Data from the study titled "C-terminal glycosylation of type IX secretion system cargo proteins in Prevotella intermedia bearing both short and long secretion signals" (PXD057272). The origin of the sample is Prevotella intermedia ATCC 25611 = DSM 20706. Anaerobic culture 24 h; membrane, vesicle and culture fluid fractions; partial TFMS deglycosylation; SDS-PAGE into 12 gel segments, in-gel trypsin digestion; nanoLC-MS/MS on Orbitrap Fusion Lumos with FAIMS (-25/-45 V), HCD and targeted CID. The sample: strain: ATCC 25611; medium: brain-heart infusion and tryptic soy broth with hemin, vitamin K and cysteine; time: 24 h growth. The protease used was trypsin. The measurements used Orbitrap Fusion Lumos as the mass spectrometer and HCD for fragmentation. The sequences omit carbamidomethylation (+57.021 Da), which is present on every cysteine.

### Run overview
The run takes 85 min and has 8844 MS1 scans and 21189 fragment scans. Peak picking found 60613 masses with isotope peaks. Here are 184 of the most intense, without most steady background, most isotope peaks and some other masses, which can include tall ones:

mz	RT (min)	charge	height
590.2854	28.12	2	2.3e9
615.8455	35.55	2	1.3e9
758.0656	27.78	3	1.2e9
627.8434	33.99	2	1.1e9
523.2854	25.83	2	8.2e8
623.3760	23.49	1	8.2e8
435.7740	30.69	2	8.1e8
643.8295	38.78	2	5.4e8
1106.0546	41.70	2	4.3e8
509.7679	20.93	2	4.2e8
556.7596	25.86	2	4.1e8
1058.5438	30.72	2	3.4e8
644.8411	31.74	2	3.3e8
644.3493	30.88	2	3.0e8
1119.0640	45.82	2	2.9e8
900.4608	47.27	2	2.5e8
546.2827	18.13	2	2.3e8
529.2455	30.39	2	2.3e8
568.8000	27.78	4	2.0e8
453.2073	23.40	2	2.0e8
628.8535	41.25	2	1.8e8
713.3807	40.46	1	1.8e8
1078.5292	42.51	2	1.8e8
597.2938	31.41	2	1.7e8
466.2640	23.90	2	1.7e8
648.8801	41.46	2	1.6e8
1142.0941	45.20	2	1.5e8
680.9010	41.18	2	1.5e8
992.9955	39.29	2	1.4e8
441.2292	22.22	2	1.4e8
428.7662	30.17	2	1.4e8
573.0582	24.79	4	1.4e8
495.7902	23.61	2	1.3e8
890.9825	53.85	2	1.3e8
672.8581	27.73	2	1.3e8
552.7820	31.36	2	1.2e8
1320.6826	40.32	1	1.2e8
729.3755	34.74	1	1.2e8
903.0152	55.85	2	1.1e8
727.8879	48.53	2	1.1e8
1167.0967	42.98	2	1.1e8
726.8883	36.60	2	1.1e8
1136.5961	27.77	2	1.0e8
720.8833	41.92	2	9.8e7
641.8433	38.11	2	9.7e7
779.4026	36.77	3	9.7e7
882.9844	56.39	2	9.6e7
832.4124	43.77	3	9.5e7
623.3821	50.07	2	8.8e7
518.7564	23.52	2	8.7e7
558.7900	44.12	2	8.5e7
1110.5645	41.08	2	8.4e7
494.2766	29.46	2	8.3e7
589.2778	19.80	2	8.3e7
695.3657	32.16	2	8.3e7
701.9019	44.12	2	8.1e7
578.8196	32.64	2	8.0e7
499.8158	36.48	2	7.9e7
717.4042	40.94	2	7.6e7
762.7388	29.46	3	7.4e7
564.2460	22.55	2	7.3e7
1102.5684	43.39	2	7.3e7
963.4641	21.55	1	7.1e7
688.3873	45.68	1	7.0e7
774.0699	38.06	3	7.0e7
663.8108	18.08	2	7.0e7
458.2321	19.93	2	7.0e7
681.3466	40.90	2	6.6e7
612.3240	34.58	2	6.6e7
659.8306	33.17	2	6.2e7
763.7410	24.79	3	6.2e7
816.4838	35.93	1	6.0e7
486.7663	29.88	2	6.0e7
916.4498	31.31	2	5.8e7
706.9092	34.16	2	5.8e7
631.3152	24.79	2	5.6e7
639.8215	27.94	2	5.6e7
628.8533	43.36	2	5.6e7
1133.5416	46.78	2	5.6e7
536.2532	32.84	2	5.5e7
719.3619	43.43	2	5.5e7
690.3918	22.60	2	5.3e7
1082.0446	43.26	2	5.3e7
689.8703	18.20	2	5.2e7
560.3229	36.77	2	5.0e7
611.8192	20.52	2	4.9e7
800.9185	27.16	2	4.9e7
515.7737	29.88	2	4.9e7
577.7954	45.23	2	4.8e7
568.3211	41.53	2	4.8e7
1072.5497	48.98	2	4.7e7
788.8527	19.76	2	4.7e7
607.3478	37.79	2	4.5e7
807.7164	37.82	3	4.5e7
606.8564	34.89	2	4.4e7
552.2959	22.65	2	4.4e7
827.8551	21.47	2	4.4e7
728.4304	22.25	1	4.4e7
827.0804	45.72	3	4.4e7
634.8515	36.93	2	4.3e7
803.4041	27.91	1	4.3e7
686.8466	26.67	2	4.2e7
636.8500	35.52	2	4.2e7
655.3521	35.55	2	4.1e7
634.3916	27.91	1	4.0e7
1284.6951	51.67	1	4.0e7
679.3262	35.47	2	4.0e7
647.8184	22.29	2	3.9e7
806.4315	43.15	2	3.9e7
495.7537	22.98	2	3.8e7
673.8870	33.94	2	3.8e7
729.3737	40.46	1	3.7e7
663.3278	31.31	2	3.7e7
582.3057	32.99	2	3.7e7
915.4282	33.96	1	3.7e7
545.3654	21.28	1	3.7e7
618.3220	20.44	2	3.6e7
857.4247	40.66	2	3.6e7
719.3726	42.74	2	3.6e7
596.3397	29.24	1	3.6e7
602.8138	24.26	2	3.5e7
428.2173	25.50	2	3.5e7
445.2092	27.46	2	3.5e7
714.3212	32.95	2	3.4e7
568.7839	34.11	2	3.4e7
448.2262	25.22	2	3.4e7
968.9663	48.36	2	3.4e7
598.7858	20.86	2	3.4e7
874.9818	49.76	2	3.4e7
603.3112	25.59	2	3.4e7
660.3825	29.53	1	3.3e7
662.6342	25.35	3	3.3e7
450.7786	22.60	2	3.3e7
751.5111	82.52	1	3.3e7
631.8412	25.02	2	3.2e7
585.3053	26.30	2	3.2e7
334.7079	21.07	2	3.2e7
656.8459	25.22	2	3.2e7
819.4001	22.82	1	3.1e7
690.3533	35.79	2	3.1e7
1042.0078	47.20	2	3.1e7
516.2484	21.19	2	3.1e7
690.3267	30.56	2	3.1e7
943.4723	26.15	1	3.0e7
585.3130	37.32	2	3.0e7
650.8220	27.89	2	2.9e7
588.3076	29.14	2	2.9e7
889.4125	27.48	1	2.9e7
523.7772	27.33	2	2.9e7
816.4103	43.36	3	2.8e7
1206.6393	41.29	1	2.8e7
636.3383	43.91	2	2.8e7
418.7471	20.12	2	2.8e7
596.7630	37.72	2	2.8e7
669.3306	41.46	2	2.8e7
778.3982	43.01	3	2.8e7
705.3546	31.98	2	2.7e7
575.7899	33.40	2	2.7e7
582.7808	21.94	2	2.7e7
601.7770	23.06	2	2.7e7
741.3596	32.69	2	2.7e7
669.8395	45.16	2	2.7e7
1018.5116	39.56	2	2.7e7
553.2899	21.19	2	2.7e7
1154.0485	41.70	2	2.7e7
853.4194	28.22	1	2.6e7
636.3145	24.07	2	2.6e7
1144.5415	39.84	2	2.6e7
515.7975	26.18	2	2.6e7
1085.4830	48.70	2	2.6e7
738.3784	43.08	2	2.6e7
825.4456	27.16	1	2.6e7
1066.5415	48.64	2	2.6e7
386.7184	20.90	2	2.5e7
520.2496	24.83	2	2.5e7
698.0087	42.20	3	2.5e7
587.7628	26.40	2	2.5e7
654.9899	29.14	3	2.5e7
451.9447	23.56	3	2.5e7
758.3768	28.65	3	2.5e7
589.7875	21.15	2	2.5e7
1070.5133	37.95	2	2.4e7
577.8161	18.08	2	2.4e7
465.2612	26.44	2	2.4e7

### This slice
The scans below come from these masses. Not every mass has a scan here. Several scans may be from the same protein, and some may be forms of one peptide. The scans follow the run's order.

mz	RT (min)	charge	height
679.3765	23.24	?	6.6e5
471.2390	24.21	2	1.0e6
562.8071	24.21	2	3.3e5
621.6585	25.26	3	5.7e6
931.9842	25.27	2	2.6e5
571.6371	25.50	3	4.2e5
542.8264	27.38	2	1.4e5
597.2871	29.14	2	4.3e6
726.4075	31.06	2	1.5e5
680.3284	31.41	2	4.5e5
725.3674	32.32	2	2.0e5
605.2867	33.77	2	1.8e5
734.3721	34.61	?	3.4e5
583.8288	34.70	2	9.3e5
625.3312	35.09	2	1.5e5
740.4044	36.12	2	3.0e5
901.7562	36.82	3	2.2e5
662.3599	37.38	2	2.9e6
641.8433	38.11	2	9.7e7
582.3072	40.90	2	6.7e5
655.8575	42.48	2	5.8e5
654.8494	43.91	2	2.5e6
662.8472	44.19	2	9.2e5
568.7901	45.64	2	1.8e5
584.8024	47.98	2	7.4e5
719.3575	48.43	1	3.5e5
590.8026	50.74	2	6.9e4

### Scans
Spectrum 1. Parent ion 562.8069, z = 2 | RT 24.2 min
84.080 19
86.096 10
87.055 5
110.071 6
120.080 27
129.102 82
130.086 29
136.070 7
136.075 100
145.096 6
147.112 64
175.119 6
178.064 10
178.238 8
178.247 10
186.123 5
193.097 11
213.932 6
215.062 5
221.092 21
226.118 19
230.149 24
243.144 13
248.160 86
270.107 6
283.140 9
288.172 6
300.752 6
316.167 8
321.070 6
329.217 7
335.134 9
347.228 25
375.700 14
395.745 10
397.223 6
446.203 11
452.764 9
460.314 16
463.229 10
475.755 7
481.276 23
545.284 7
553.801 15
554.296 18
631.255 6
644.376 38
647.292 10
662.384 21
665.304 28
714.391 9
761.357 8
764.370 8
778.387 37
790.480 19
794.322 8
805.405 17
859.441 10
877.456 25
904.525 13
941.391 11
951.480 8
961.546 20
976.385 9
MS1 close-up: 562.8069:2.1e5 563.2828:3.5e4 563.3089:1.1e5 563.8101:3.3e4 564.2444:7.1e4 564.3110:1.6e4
Ions assigned: immonium Y 136.08; y2 248.16; y1-H2O 129.10; y1 147.11; y5-H2O 644.38; b6 778.39; y1-NH3 130.09; b5 665.30; y3 347.23; b7 877.46; y2-H2O 230.15; y8++ 481.28; y5 662.38; b2 221.09; y8 961.55; immonium K-NH3 84.08; y6 790.48; precursor-NH3++ 554.30; y4 460.31; precursor-H2O++ 553.80; y7 904.53; NK internal 243.14; a2 193.10; b4-NH3 446.20; b7-H2O 859.44; b5-H2O 647.29; immonium L/I 86.10; y6++ 395.75; b4 463.23; y7++ 452.76; b3 335.13; b6-NH3 761.36; W(ox)I internal 316.17; y3-H2O 329.22; W(ox)I-CO internal 288.17; immonium N 87.06
Possible identities:
1. YGNKW(ox)IVTK, 0.90

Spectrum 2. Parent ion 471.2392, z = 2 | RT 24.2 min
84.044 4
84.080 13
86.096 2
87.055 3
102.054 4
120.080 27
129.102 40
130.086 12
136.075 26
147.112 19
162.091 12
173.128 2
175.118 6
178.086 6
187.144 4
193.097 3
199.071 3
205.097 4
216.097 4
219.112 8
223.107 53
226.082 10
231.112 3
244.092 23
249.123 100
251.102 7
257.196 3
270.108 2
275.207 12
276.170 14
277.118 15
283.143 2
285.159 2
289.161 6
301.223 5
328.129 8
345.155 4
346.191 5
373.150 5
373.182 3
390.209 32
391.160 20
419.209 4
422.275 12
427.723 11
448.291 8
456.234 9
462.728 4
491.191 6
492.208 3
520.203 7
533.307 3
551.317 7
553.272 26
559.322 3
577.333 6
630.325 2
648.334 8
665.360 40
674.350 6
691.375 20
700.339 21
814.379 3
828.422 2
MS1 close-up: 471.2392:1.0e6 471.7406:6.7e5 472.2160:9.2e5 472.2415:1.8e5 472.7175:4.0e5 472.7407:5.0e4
Ions assigned: a2 249.12; y5 665.36; y1-H2O 129.10; immonium F 120.08; immonium Y 136.08; NE internal 244.09; b3 391.16; y1 147.11; b2 277.12; FK internal 276.17; immonium K-NH3 84.08; y1-NH3 130.09; y2 275.21; y3 422.28; NE-H2O internal 226.08; y5-NH3 648.33; b4 520.20; y4 551.32; b3-H2O 373.15; immonium E-H2O 84.04; immonium E 102.05; NE-CO internal 216.10; precursor-NH3++ 462.73; y4-H2O 533.31; y2-H2O 257.20; immonium N 87.06; a4 492.21; y6 828.42
Possible identities:
1. (+26)-SYNEFKK, 0.75
2. anything else, 0.25

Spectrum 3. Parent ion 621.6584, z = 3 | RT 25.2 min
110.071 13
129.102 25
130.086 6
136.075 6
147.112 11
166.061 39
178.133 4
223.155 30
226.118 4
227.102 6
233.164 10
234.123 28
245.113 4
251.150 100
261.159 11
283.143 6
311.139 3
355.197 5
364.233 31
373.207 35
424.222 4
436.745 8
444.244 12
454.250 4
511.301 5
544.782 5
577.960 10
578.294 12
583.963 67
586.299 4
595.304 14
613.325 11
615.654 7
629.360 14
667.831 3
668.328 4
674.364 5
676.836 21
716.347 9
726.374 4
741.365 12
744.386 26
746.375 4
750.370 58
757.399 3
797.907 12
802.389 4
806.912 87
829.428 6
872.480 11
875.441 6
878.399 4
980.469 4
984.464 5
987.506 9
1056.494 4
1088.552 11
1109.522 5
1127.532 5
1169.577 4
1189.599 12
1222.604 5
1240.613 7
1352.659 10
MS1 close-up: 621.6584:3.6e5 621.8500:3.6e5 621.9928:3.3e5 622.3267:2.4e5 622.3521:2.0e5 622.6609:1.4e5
Ions assigned: b2 251.15; y14++ 806.91; y15+++ 583.96; y13++ 750.37; y3 373.21; b3 364.23; a2 223.16; y7 744.39; y1-H2O 129.10; y12++ 676.84; y6 629.36; y11++ 595.30; immonium H 110.07; y4 444.24; y11 1189.60; y14-H2O++ 797.91; y13-H2O++ 741.37; y1 147.11; IF internal 261.16; y10 1088.55; y8 872.48; IF-CO internal 233.16; y12 1352.66; y9 987.51; y8++ 436.75; precursor-H2O+++ 615.65; y15++ 875.44; FY-CO internal 283.14; y1-NH3 130.09; immonium Y 136.08; PE internal 227.10; y3-H2O 355.20; y10++ 544.78; b5 674.36; b4 511.30; y7-H2O 726.37; y11-H2O++ 586.30; y12-NH3++ 668.33; IFY internal 424.22; FY internal 311.14; y12-H2O++ 667.83; b6-H2O 757.40
Possible identities:
1. IHIFYTTDKDGKAPEK, 0.99

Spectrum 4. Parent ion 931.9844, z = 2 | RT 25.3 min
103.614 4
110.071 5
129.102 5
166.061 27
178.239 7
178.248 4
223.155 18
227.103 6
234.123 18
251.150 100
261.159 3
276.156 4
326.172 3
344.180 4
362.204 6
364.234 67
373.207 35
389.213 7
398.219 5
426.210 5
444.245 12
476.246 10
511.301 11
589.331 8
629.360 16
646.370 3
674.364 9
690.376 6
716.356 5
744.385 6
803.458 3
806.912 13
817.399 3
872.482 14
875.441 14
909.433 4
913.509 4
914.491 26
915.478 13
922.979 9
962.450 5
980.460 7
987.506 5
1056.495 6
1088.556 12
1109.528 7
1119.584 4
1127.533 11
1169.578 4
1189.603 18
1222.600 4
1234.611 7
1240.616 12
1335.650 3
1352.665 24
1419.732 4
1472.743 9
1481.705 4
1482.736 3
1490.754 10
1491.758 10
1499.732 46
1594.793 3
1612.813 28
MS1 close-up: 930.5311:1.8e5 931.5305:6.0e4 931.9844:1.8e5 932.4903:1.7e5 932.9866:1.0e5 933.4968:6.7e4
The same neutral mass as scan 3, in a different charge state and at about the same time. Shared peaks include scan 3's y7, y8, y9, y10, y11, y12, y14++ and y15++.
Ions assigned: b2 251.15; b3 364.23; y13 1499.73; y3 373.21; y14 1612.81; y12 1352.67; a2 223.16; y11 1189.60; y6 629.36; y8 872.48; y15++ 875.44; y14++ 806.91; y4 444.25; y10 1088.56; b4 511.30; b13 iso1 1491.76; b13 1490.75; b13-H2O 1472.74; precursor-H2O++ 922.98; b5 674.36; b10 1234.61; y7 744.39; PE internal 227.10; immonium H 110.07; y1-H2O 129.10; y9 987.51; HIF internal 398.22; y2 276.16; b9 1119.58; b12 1419.73; IF internal 261.16; a5 646.37; y14-H2O 1594.79; y12-NH3 1335.65
Possible identities:
1. IHIFYTTDKDGKAPEK, 0.99

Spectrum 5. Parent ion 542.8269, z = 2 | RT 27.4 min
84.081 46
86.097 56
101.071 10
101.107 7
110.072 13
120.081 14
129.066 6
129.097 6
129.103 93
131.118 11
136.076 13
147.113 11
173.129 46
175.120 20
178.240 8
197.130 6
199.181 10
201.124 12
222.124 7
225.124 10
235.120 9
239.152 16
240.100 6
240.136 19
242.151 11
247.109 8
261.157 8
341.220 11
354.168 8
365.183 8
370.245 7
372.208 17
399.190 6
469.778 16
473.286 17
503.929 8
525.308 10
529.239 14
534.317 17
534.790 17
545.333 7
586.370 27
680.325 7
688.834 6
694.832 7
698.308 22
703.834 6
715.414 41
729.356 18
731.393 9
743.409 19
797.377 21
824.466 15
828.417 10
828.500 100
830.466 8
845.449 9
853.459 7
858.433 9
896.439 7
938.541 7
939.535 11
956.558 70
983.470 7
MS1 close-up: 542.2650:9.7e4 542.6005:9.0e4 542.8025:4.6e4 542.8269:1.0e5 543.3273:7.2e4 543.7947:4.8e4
Ions assigned: y7 828.50; y8 956.56; immonium L/I 86.10; immonium K-NH3 84.08; y6 715.41; y5 586.37; y1 175.12; b2-NH3 240.14; y4 473.29; precursor-NH3++ 534.32; b2-H2O 239.15; y8-H2O++ 469.78; y8-NH3 939.54; immonium Q 101.07; a1 101.11; b3 370.25; y8-H2O 938.54
Possible identities:
1. KQLELANIR, 0.99

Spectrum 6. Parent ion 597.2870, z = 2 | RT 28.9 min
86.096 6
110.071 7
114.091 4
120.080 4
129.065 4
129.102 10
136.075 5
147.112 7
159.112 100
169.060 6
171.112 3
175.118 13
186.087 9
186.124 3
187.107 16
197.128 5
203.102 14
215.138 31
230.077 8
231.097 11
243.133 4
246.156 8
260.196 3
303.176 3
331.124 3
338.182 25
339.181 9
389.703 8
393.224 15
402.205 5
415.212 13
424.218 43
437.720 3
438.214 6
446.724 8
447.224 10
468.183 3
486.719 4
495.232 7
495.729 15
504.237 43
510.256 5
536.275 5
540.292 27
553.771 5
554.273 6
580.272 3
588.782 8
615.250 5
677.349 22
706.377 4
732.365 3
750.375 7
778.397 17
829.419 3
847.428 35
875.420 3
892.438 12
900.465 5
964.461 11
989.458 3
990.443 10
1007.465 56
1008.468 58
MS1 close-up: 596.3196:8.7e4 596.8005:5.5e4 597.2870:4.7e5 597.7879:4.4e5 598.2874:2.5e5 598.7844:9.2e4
Ions assigned: a2 159.11; y8 iso1 1008.47; y8 1007.47; y8++ 504.24; y4 540.29; y5 677.35; y6 778.40; b2 187.11; y8-NH3++ 495.73; y3 393.22; y1 175.12; y7 892.44; y8-NH3 990.44; y5++ 339.18; DN internal 230.08; y7++ 446.72; y6++ 389.70; y2 246.16; immonium H 110.07; y8-H2O++ 495.23; y9++ iso1 554.27; y7-NH3++ 438.21; y9++ 553.77; immonium F 120.08; y8-H2O 989.46; y7-NH3 875.42; DNT internal 331.12; y7-H2O++ 437.72; DNTH internal 468.18
Possible identities:
1. SVDNTHFFAR, 0.99

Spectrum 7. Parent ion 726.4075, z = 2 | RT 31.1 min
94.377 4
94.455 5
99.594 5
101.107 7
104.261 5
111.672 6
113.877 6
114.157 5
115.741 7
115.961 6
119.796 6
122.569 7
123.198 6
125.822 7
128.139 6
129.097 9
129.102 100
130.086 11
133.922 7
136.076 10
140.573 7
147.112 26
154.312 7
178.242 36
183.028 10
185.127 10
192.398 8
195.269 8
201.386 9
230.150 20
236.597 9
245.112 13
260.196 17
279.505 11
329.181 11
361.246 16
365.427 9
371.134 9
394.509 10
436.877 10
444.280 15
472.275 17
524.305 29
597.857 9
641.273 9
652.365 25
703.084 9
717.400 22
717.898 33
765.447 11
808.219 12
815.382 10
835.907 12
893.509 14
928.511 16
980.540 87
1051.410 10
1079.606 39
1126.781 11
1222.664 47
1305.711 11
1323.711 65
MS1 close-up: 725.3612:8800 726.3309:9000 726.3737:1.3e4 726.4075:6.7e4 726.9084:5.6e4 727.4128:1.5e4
Ions assigned: y1-H2O 129.10; y8 980.54; y11 1323.71; y10 1222.66; y9 1079.61; precursor-NH3++ 717.90; y4 524.31; y1 147.11; y5 652.37; precursor-H2O++ 717.40; b2 230.15; y2 260.20; b4 472.28; y3 361.25; b8 928.51; a4 444.28; y7 893.51; TE(me) internal 245.11; y6 765.45; SQL internal 329.18; y1-NH3 130.09; b11 1305.71; immonium Y 136.08; a1 101.11
Possible identities:
1. KTE(me)VSQLQYTLK, 0.90

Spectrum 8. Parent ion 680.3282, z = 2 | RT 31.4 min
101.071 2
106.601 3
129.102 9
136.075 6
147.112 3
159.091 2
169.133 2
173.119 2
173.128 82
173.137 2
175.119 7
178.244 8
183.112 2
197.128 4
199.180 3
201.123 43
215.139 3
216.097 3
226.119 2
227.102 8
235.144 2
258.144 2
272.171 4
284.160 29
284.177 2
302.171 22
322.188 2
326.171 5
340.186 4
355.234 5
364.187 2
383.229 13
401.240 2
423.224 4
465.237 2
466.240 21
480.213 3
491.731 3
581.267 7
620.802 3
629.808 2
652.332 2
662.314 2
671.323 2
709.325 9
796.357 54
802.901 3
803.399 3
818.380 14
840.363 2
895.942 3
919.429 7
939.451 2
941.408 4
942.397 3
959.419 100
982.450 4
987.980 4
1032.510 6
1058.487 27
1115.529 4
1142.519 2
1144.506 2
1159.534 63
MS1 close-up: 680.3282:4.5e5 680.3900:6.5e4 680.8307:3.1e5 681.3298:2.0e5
Ions assigned: y8 959.42; a2 173.13; y10 1159.53; y7 796.36; b2 201.12; b3-H2O 284.16; y9 1058.49; b3 302.17; y4 466.24; b4-H2O 383.23; y6 709.33; y5 581.27; y1 175.12; immonium Y 136.08; y8-H2O 941.41; y8-NH3 942.40; y8++ 480.21; SQ internal 216.10; y11-H2O++ 620.80; b2-H2O 183.11; immonium Q 101.07; b4 401.24; precursor-H2O++ 671.32; TVY internal 364.19; y11++ 629.81; y2 322.19; y10-NH3 1142.52
Possible identities:
1. TVTVYSQDGSFR, 0.99

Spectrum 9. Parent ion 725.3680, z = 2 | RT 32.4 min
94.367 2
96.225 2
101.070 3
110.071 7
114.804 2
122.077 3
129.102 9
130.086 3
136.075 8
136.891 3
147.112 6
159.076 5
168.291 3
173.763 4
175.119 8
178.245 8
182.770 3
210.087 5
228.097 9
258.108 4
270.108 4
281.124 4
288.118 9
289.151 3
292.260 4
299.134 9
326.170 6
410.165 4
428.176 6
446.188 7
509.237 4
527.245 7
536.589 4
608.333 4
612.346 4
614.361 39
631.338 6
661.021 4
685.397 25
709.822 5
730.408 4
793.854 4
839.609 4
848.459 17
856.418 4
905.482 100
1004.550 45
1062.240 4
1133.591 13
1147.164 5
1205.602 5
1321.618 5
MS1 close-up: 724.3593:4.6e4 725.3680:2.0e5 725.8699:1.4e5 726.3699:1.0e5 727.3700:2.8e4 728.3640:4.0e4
Ions assigned: y8 905.48; y9 1004.55; y5 614.36; y6 685.40; y7 848.46; y10 1133.59; b3-H2O 228.10; b4-H2O 299.13; SAE internal 288.12; immonium Y 136.08; y1 175.12; b6-H2O 527.25; b5 446.19; b5-H2O 428.18; b2 159.08; SAE-H2O internal 270.11; immonium Q 101.07
Possible identities:
1. GTSAEVGYAPLQTR, 0.99

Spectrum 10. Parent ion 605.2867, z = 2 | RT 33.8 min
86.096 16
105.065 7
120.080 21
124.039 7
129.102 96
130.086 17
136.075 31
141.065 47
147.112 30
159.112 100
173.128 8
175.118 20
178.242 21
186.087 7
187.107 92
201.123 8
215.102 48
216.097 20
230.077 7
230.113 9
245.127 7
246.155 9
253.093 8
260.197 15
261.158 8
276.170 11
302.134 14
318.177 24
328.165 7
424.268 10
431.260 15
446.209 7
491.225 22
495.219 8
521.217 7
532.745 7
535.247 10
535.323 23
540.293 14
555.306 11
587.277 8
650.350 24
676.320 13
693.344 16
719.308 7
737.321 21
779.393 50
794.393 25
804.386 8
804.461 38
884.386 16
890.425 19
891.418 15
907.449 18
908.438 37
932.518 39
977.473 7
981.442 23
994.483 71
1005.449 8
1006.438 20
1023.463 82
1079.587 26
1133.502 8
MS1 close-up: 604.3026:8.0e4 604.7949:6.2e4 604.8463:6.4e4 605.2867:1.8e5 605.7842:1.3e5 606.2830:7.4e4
Against scan 6, this peptide measures about 16.00 Da heavier. Recurring here: scan 6's b2, y1, y2 and y4. Moved by the same mass: scan 6's y5 to 693.34, y6 to 794.39, y7 to 908.44, y8 to 1023.46.
Ions assigned: a2 159.11; b2 187.11; y8 1023.46; y7 908.44; y6 794.39; immonium F 120.08; y8-NH3 1006.44; y1 175.12; y7-H2O 890.43; y5 693.34; b3 302.13; y4 540.29; y5-NH3 676.32; y2 246.16; y8-H2O 1005.45; y7-NH3++ 446.21
Possible identities:
1. SVDNTH(ox)FFAR, 0.90

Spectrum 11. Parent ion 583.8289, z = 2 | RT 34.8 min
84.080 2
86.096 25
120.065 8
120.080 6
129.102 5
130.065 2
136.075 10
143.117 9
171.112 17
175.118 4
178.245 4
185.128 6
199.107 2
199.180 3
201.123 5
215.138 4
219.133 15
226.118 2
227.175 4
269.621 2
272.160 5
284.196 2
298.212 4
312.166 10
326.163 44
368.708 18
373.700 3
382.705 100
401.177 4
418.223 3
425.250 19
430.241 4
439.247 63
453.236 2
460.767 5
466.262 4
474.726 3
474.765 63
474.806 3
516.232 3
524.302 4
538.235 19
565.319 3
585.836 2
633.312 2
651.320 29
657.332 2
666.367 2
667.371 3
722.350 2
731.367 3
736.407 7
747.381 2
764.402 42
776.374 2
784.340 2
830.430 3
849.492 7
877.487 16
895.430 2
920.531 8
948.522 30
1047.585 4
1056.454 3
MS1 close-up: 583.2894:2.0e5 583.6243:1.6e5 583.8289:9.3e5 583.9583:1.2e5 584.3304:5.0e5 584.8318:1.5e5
Ions assigned: b6++ 382.71; b8++ 474.77; b7++ 439.25; b5++ 326.16; b6 764.40; b8 948.52; b5 651.32; immonium L/I 86.10; b4 538.24; AV internal 171.11; b7 877.49; y2 219.13; AV-CO internal 143.12; y1 120.07; a8 920.53; a6 736.41; a7 849.49; IA internal 185.13; y2-H2O 201.12; y3-H2O 272.16; LL internal 227.18; b9 1047.59; LIA internal 298.21; b3 401.18; b9++ 524.30; b7-H2O++ 430.24; LL-CO internal 199.18; b6-H2O++ 373.70; IAV internal 284.20; b6-NH3 747.38; b5-H2O 633.31
Possible identities:
1. ERDHLLIAVT, 0.99

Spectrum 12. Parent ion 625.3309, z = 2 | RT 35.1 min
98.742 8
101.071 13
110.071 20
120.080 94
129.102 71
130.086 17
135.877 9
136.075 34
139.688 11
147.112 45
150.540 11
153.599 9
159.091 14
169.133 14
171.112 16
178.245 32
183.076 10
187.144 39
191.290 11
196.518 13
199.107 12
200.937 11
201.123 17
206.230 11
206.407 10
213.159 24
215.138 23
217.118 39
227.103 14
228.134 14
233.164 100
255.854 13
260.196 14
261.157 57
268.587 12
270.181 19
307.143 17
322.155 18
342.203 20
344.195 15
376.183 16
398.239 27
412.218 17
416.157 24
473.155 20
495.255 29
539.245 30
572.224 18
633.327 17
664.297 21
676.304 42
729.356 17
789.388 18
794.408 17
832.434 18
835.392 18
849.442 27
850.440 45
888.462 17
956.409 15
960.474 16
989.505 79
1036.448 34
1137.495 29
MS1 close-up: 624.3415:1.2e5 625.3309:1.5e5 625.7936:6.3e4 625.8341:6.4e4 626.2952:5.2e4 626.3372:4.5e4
Ions assigned: a2 233.16; immonium F 120.08; y8 989.51; y1-H2O 129.10; b2 261.16; y1 147.11; y5 676.30; immonium Y 136.08; y4 539.25; y8++ 495.26; immonium H 110.07; y6 789.39; y1-NH3 130.09; y7 888.46; y3 376.18; b3-H2O 344.20
Possible identities:
1. FLTVLHYNN(deam)K, 0.85
2. FLTVLHYN(deam)NK, 0.05
3. FLTVIHYN(deam)NK, 0.05

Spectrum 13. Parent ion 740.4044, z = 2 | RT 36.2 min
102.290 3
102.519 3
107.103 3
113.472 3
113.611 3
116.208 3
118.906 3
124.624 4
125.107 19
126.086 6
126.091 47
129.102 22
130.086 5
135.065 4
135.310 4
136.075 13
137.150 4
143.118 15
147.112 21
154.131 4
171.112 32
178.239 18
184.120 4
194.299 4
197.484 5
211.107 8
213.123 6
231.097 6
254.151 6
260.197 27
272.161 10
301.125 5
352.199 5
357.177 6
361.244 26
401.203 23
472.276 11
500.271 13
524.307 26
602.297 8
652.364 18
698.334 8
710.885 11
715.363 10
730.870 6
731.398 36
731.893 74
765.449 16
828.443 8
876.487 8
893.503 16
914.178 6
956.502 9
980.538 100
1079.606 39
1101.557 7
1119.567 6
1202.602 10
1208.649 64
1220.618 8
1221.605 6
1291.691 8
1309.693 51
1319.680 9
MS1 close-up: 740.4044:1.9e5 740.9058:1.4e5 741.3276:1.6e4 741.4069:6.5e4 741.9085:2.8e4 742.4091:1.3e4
Relative to scan 7, this peptide measures about 27.99 Da heavier. Shared peaks include that scan's y2, y3, y4, y5, y6, y7, y8 and y9. Moved by the same mass: scan 7's b4 to 500.27, b8 to 956.50.
Ions assigned: y8 980.54; precursor-NH3++ 731.89; y10 1208.65; y11 1309.69; y9 1079.61; precursor-H2O++ 731.40; b1 171.11; y2 260.20; y3 361.24; y4 524.31; b3 401.20; y1-H2O 129.10; y1 147.11; y5 652.36; y7 893.50; y6 765.45; a1 143.12; immonium Y 136.08; b4 500.27; a4 472.28; b10-H2O 1202.60; b2 272.16; b6 715.36; b8 956.50; y7-NH3 876.49; b10-NH3++ 602.30; b7 828.44; b10 1220.62; y11-H2O 1291.69; b6-NH3 698.33; b9-H2O 1101.56; TE internal 231.10; b9 1119.57; b2-H2O 254.15; y1-NH3 130.09
Possible identities:
1. (ac)-KTEVSQLQYTLK, 0.90

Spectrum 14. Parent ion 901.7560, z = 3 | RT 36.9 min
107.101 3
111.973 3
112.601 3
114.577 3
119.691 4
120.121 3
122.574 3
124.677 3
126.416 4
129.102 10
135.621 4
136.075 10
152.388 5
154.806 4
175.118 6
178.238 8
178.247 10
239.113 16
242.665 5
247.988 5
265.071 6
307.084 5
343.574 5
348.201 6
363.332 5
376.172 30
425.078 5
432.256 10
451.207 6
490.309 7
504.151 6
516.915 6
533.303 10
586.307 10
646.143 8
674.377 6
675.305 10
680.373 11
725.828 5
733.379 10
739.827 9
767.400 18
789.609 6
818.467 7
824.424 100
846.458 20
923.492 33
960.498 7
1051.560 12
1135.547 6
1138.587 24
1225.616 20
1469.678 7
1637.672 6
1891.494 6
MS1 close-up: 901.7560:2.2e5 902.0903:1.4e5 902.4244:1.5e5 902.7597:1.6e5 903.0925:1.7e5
Ions assigned: y8 824.42; y9 923.49; b3 376.17; y11 1138.59; b7 846.46; y12 1225.62; y7 767.40; b2 239.11; y10 1051.56; y6 680.37; y5 533.30; b6 733.38; y4 432.26; b5 586.31; b11++ 675.31; b12++ 739.83; b8 960.50; y14 1469.68; a7 818.47; y1 175.12; HPI internal 348.20; NCND internal 504.15
Possible identities:
1. THHPIFINCNDESSQVGSFTSGLR, 0.99

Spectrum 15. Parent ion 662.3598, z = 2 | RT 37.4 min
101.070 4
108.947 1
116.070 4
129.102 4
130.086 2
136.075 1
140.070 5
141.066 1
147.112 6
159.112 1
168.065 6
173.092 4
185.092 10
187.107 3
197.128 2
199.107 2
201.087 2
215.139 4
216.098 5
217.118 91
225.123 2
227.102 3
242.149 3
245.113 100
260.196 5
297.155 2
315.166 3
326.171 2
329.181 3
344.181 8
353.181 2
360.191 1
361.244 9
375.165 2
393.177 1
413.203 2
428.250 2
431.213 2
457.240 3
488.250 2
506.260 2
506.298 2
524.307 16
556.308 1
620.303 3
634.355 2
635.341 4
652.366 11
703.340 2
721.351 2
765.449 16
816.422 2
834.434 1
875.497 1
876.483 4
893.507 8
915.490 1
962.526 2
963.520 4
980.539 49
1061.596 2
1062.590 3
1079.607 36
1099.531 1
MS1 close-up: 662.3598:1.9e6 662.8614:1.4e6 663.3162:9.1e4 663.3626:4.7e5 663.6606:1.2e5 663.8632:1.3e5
Relative to scan 7, this peptide measures about 128.10 Da lighter. Shared peaks include scan 7's y2, y3, y4, y5, y6, y7, y8 and y9. Moved by the same mass: scan 7's b4 to 344.18 (b3 here).
Ions assigned: b2 245.11; a2 217.12; y8 980.54; y9 1079.61; y6 765.45; y4 524.31; y5 652.37; y3 361.24; y7 893.51; b3 344.18; y1 147.11; SQ internal 216.10; y2 260.20; y5-NH3 635.34; y1-H2O 129.10; y7-NH3 876.48; immonium Q 101.07; TL internal 215.14; y8-NH3 963.52; VS internal 187.11; SQLQ internal 457.24; QL internal 242.15; SQL internal 329.18; y9-NH3 1062.59; VSQ internal 315.17; b2-H2O 227.10; VSQ-H2O internal 297.16; y1-NH3 130.09; y5-H2O 634.36; y9-H2O 1061.60; LQYT internal 506.26; y8-H2O 962.53; VSQL internal 428.25; b4 431.21; b4-H2O 413.20; QYT-H2O internal 375.17; b3-H2O 326.17; y4-H2O 506.30; TL-H2O internal 197.13; immonium Y 136.08; VS-CO internal 159.11; QYT internal 393.18; y7-H2O 875.50
Possible identities:
1. TE(me)VSQLQYTLK, 0.85
2. anything else, 0.15

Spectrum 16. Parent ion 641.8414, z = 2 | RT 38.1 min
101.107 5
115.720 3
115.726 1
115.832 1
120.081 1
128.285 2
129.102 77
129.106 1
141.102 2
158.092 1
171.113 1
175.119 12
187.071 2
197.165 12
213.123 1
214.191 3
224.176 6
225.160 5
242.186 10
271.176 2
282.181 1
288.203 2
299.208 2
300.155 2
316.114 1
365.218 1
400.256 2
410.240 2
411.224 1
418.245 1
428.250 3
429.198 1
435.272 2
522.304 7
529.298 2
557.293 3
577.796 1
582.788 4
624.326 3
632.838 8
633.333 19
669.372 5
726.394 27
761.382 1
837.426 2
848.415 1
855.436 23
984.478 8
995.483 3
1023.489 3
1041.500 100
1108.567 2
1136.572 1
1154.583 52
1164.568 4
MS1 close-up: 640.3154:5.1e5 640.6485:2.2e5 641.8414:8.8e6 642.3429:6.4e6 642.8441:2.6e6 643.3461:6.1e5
Ions assigned: y9 1041.50; y10 1154.58; y6 726.39; y7 855.44; precursor-NH3++ 633.33; y1 175.12; b2 242.19; precursor-H2O++ 632.84; y8 984.48; y4 522.30; b2-H2O 224.18; a1 101.11; b2-NH3 225.16; y5 669.37; a2 214.19; b5 557.29; b4 428.25; y9-H2O 1023.49; b9 995.48; b3 299.21; y3 435.27; a4 400.26; y2-NH3 271.18; b10 1108.57; y2 288.20; y7-H2O 837.43; a5 529.30; LGE internal 300.16; GE internal 187.07; b4-H2O 410.24; b7 761.38; y10-H2O 1136.57; immonium F 120.08; LGEE internal 429.20; y1-NH3 158.09; y10++ 577.80; b8 848.42; LG internal 171.11; b4-NH3 411.22; GEE internal 316.11; b3-NH3 282.18; y3-NH3 418.25
Possible identities:
1. KLGEEGFSFLR, 0.99

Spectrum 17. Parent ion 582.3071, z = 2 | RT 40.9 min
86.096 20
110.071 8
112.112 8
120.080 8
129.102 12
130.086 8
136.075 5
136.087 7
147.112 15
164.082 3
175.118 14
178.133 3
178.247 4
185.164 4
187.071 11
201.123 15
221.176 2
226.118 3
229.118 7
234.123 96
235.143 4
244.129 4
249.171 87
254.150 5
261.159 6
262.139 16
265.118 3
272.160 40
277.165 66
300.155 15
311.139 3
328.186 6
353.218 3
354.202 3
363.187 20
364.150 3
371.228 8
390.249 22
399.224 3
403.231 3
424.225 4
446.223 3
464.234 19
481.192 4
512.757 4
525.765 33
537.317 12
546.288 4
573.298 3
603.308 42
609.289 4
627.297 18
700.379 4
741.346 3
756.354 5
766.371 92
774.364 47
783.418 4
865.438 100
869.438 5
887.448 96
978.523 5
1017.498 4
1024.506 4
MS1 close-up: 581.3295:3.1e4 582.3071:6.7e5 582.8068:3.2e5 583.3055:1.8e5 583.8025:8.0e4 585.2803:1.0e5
Ions assigned: y7 887.45; a2 249.17; b2 277.17; y6 774.36; b3 390.25; immonium L/I 86.10; y3 363.19; y4 464.23; y5 627.30; y2 262.14; y1 147.11; y1-H2O 129.10; b4 537.32; y1-NH3 130.09; a1 112.11; immonium H 110.07; immonium F 120.08; IF internal 261.16; y7-H2O 869.44; immonium Y 136.08; y6-H2O 756.35; y8 1024.51; b6-H2O 783.42; YTTD internal 481.19; IFY internal 424.23; b8 1017.50; y2-H2O 244.13; y8++ 512.76; y5-H2O 609.29; b5 700.38; precursor-H2O++ 573.30; YT internal 265.12; y4-H2O 446.22; FY internal 311.14
Possible identities:
1. (+26)-IHIFYTTDK, 0.85
2. anything else, 0.15

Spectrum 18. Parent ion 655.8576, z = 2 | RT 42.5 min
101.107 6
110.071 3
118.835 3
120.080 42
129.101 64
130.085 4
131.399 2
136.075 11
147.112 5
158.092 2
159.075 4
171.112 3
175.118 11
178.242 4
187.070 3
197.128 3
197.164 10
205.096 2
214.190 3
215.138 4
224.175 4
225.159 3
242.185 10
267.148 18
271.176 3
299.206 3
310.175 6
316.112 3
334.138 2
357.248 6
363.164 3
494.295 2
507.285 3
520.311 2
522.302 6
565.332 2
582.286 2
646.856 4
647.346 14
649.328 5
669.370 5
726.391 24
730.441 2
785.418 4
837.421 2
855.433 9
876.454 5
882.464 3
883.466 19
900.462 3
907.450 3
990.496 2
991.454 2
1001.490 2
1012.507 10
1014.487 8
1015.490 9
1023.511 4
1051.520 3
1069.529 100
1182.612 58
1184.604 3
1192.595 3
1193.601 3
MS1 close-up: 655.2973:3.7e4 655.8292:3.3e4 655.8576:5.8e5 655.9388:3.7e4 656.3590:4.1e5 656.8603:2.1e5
Against scan 16, this peptide measures about 28.03 Da heavier. Recurring here: that scan's b2, b3, y1, y4, y5 and y6. Shifted by that mass: scan 16's b9 to 1023.51, y8 to 1012.51, y9 to 1069.53, y10 to 1182.61.
Ions assigned: y9 1069.53; y10 1182.61; immonium F 120.08; y6 726.39; precursor-NH3++ 647.35; y1 175.12; y8 1012.51; b2 242.19; y4 522.30; a1 101.11; y5 669.37; precursor-H2O++ 646.86; b2-H2O 224.18; b9 1023.51; y2-NH3 271.18; LG internal 171.11; b3 299.21; y9-H2O 1051.52; a2 214.19; b2-NH3 225.16; GF internal 205.10; y1-NH3 158.09
Possible identities:
1. KLGE(me)E(me)GFSFLR, 0.90

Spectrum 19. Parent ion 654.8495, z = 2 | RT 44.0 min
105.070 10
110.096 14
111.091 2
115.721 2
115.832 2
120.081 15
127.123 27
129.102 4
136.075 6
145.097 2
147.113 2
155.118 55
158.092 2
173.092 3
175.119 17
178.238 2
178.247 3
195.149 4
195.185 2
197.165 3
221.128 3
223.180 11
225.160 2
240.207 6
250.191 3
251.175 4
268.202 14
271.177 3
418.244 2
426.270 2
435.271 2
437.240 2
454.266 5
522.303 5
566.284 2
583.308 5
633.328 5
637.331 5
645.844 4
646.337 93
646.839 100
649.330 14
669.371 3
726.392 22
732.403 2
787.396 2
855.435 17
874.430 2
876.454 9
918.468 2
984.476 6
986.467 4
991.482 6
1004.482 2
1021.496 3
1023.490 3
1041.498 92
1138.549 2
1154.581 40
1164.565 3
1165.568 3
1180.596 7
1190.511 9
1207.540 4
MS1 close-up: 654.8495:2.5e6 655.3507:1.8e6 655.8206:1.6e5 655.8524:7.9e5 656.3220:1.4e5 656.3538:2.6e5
Against scan 16, this peptide measures about 26.02 Da heavier. The peaks in common include that scan's y3, y4, y5, y6, y7, y8, y9 and y10. Shifted by that mass: that scan's b2 to 268.20, b4 to 454.27, b5 to 583.31, b7 to 787.40, b8 to 874.43.
Ions assigned: precursor-NH3++ iso1 646.84; precursor-NH3++ 646.34; y9 1041.50; b1 155.12; y10 1154.58; a1 127.12; y6 726.39; y7 855.44; y1 175.12; immonium F 120.08; b2 268.20; a2 240.21; y8 984.48; y4 522.30; b5 583.31; b4 454.27; precursor-H2O++ 645.84; b2-NH3 251.18; y2-NH3 271.18; y5 669.37; b9 1021.50; y9-H2O 1023.49; b2-H2O 250.19; y3 435.27; a4 426.27; b5-NH3 566.28; b7 787.40; b4-NH3 437.24; b8 874.43; y1-NH3 158.09; y3-NH3 418.24
Possible identities:
1. (+26)-KLGEEGFSFLR, 0.90

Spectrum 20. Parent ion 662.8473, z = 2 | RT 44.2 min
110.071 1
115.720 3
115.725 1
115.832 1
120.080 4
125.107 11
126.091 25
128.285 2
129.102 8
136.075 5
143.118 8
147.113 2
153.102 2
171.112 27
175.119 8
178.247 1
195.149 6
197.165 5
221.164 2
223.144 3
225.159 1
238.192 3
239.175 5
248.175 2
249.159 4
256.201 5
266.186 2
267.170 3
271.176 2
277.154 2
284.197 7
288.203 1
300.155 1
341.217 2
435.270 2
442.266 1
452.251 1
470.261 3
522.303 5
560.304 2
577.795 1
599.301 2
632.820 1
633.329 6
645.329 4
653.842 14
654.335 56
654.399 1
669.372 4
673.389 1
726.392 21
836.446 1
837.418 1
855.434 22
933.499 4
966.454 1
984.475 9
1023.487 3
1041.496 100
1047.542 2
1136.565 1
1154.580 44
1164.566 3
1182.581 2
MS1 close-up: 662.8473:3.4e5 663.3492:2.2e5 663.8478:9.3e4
Against scan 16, this peptide measures about 42.01 Da heavier. Shared peaks include scan 16's y4, y5, y6, y7, y8, y9, y10 and y10++. Moved by the same mass: that scan's b2 to 284.20, b3 to 341.22, b4 to 470.26, b5 to 599.30.
Ions assigned: y9 1041.50; precursor-NH3++ 654.34; y10 1154.58; b1 171.11; y7 855.43; y6 726.39; precursor-H2O++ 653.84; y8 984.48; a1 143.12; y1 175.12; b2 284.20; a2 256.20; y4 522.30; immonium F 120.08; y5 669.37; b4 470.26; b2-NH3 267.17; y9-H2O 1023.49; b2-H2O 266.19; b5 599.30; y3 435.27; y2-NH3 271.18; b3 341.22; y10-H2O 1136.57; b5++ 300.16; b4-H2O 452.25; y10++ 577.80; y7-H2O 837.42; y2 288.20; a4 442.27
Possible identities:
1. (ac)-KLGEEGFSFLR, 0.90

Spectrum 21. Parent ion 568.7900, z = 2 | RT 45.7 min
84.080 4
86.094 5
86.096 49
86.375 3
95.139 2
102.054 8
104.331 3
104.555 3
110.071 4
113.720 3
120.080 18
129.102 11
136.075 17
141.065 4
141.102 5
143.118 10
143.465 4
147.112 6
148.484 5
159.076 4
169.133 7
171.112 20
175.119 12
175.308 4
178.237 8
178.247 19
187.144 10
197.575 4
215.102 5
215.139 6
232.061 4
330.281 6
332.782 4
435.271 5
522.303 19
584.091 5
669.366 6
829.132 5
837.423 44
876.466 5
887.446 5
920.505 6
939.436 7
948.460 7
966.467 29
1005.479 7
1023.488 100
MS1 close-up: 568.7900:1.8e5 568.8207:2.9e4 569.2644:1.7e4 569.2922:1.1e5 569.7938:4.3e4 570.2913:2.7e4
Compared with scan 16, the neutral mass is about 146.10 Da lighter. The peaks in common include scan 16's y1, y3, y4 and y5.
Ions assigned: y9 1023.49; immonium L/I 86.10; y7 837.42; y8 966.47; b2 171.11; y4 522.30; immonium F 120.08; y1 175.12; a2 143.12; immonium E 102.05; y8-H2O 948.46; y9-H2O 1005.48; y5 669.37; y3 435.27
Possible identities:
1. LGEE(-h2o)GFSFLR, 0.85
2. anything else, 0.15

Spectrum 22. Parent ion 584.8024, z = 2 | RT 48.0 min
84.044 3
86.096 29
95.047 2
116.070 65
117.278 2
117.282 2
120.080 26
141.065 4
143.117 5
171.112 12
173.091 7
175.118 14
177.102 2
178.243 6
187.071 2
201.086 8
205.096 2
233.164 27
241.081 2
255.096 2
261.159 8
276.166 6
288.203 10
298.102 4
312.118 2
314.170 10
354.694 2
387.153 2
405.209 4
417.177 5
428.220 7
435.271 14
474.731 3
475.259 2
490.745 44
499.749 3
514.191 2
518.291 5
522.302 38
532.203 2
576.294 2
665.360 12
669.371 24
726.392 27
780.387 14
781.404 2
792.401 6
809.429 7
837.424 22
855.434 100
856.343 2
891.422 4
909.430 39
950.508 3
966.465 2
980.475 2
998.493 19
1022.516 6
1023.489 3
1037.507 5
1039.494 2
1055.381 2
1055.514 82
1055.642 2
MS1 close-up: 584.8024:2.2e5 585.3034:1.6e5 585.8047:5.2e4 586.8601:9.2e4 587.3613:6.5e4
Against scan 18, this peptide measures about 142.11 Da lighter. Recurring here: scan 18's y1, y4, y5 and y6.
Ions assigned: y7 855.43; y9 1055.51; y8-H2O++ 490.75; y4 522.30; immonium L/I 86.10; y6 726.39; FL-CO internal 233.16; immonium F 120.08; y5 669.37; y7-H2O 837.42; y8 998.49; y3 435.27; y1 175.12; b2 171.11; b3 314.17; y2 288.20; FL internal 261.16; GE(me) internal 201.09; y7++ 428.22; GE(me)-CO internal 173.09; y9-H2O 1037.51; a2 143.12; immonium E-H2O 84.04; y8++ 499.75; EG internal 187.07; precursor-NH3++ 576.29; y8-H2O 980.48; GF-CO internal 177.10; GE(me)EG internal 387.15; GF internal 205.10; y6-H2O++ 354.69
Possible identities:
1. LGE(me)EGFSFLR, 0.90

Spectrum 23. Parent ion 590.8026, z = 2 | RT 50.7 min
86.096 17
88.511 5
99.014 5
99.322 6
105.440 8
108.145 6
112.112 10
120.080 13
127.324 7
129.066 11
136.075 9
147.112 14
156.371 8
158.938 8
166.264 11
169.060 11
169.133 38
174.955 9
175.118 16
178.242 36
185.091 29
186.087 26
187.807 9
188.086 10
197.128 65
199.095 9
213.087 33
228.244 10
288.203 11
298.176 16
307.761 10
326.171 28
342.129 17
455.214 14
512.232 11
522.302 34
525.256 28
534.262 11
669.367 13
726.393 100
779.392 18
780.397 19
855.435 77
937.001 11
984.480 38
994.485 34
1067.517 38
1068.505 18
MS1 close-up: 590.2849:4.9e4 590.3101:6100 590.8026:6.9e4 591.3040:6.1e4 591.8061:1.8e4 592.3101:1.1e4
Ions assigned: none
Possible identities: no reliable match

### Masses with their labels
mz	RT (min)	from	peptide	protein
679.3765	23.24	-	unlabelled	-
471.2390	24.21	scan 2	(+26)-SYNEFKK (uncertain)	BACON domain-containing protein (A0A1P8JMD7), if the peptide is right
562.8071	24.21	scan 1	YGNKW(ox)IVTK	BACON domain-containing protein (A0A1P8JMD7)
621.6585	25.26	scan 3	IHIFYTTDKDGKAPEK	BACON domain-containing protein (A0A1P8JMD7)
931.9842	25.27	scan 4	IHIFYTTDKDGKAPEK	BACON domain-containing protein (A0A1P8JMD7)
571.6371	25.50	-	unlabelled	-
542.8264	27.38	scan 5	KQLELANIR	LysM peptidoglycan-binding domain-containing protein (A0A3R8N6H4)
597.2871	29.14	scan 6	SVDNTHFFAR	BACON domain-containing protein (A0A1P8JMD7)
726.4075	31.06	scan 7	KTE(me)VSQLQYTLK	BACON domain-containing protein (A0A1P8JMD7)
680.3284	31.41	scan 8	TVTVYSQDGSFR	Exo-alpha-sialidase (A0A2G8I9R0)
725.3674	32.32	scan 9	GTSAEVGYAPLQTR	LysM peptidoglycan-binding domain-containing protein (A0A3R8N6H4)
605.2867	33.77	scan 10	SVDNTH(ox)FFAR	BACON domain-containing protein (A0A1P8JMD7)
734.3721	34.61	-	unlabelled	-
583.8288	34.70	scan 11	ERDHLLIAVT	BACON domain-containing protein (A0A1P8JMD7)
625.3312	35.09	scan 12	FLTVLHYNN(deam)K (site uncertain)	Exo-alpha-sialidase (A0A2G8I9R0)
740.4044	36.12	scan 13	(ac)-KTEVSQLQYTLK	BACON domain-containing protein (A0A1P8JMD7)
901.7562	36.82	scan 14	THHPIFINCNDESSQVGSFTSGLR	LysM peptidoglycan-binding domain-containing protein (A0A3R8N6H4)
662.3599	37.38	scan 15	TE(me)VSQLQYTLK	BACON domain-containing protein (A0A1P8JMD7)
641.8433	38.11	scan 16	KLGEEGFSFLR	BACON domain-containing protein (A0A1P8JMD7)
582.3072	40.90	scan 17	(+26)-IHIFYTTDK	BACON domain-containing protein (A0A1P8JMD7)
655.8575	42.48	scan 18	KLGE(me)E(me)GFSFLR	BACON domain-containing protein (A0A1P8JMD7)
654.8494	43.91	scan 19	(+26)-KLGEEGFSFLR	BACON domain-containing protein (A0A1P8JMD7)
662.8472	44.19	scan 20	(ac)-KLGEEGFSFLR	BACON domain-containing protein (A0A1P8JMD7)
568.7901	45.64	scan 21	LGEE(-h2o)GFSFLR	BACON domain-containing protein (A0A1P8JMD7)
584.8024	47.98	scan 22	LGE(me)EGFSFLR	BACON domain-containing protein (A0A1P8JMD7)
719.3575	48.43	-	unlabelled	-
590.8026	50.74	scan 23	unlabelled	-

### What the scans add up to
- Scans 1, 3, 4, 6, 7, 10, 11, 13, 15, 16, 17, 18, 19, 20, 21 and 22: 9 peptides of BACON domain-containing protein (CUB97_07330, A0A1P8JMD7). These scans cover residues 390-401, 413-428, 449-457 and 462-492 of its 539 residues. Scan 2 may belong here too.
- Scans 5, 9 and 14: 3 peptides of LysM peptidoglycan-binding domain-containing protein (D2S45_01430, A0A3R8N6H4). These scans cover residues 244-276 and 416-429 of its 461 residues.
- Scans 8 and 12: 2 peptides of Exo-alpha-sialidase (CTI18_02285, A0A2G8I9R0). These scans cover residues 136-147 and 371-380 of its 459 residues.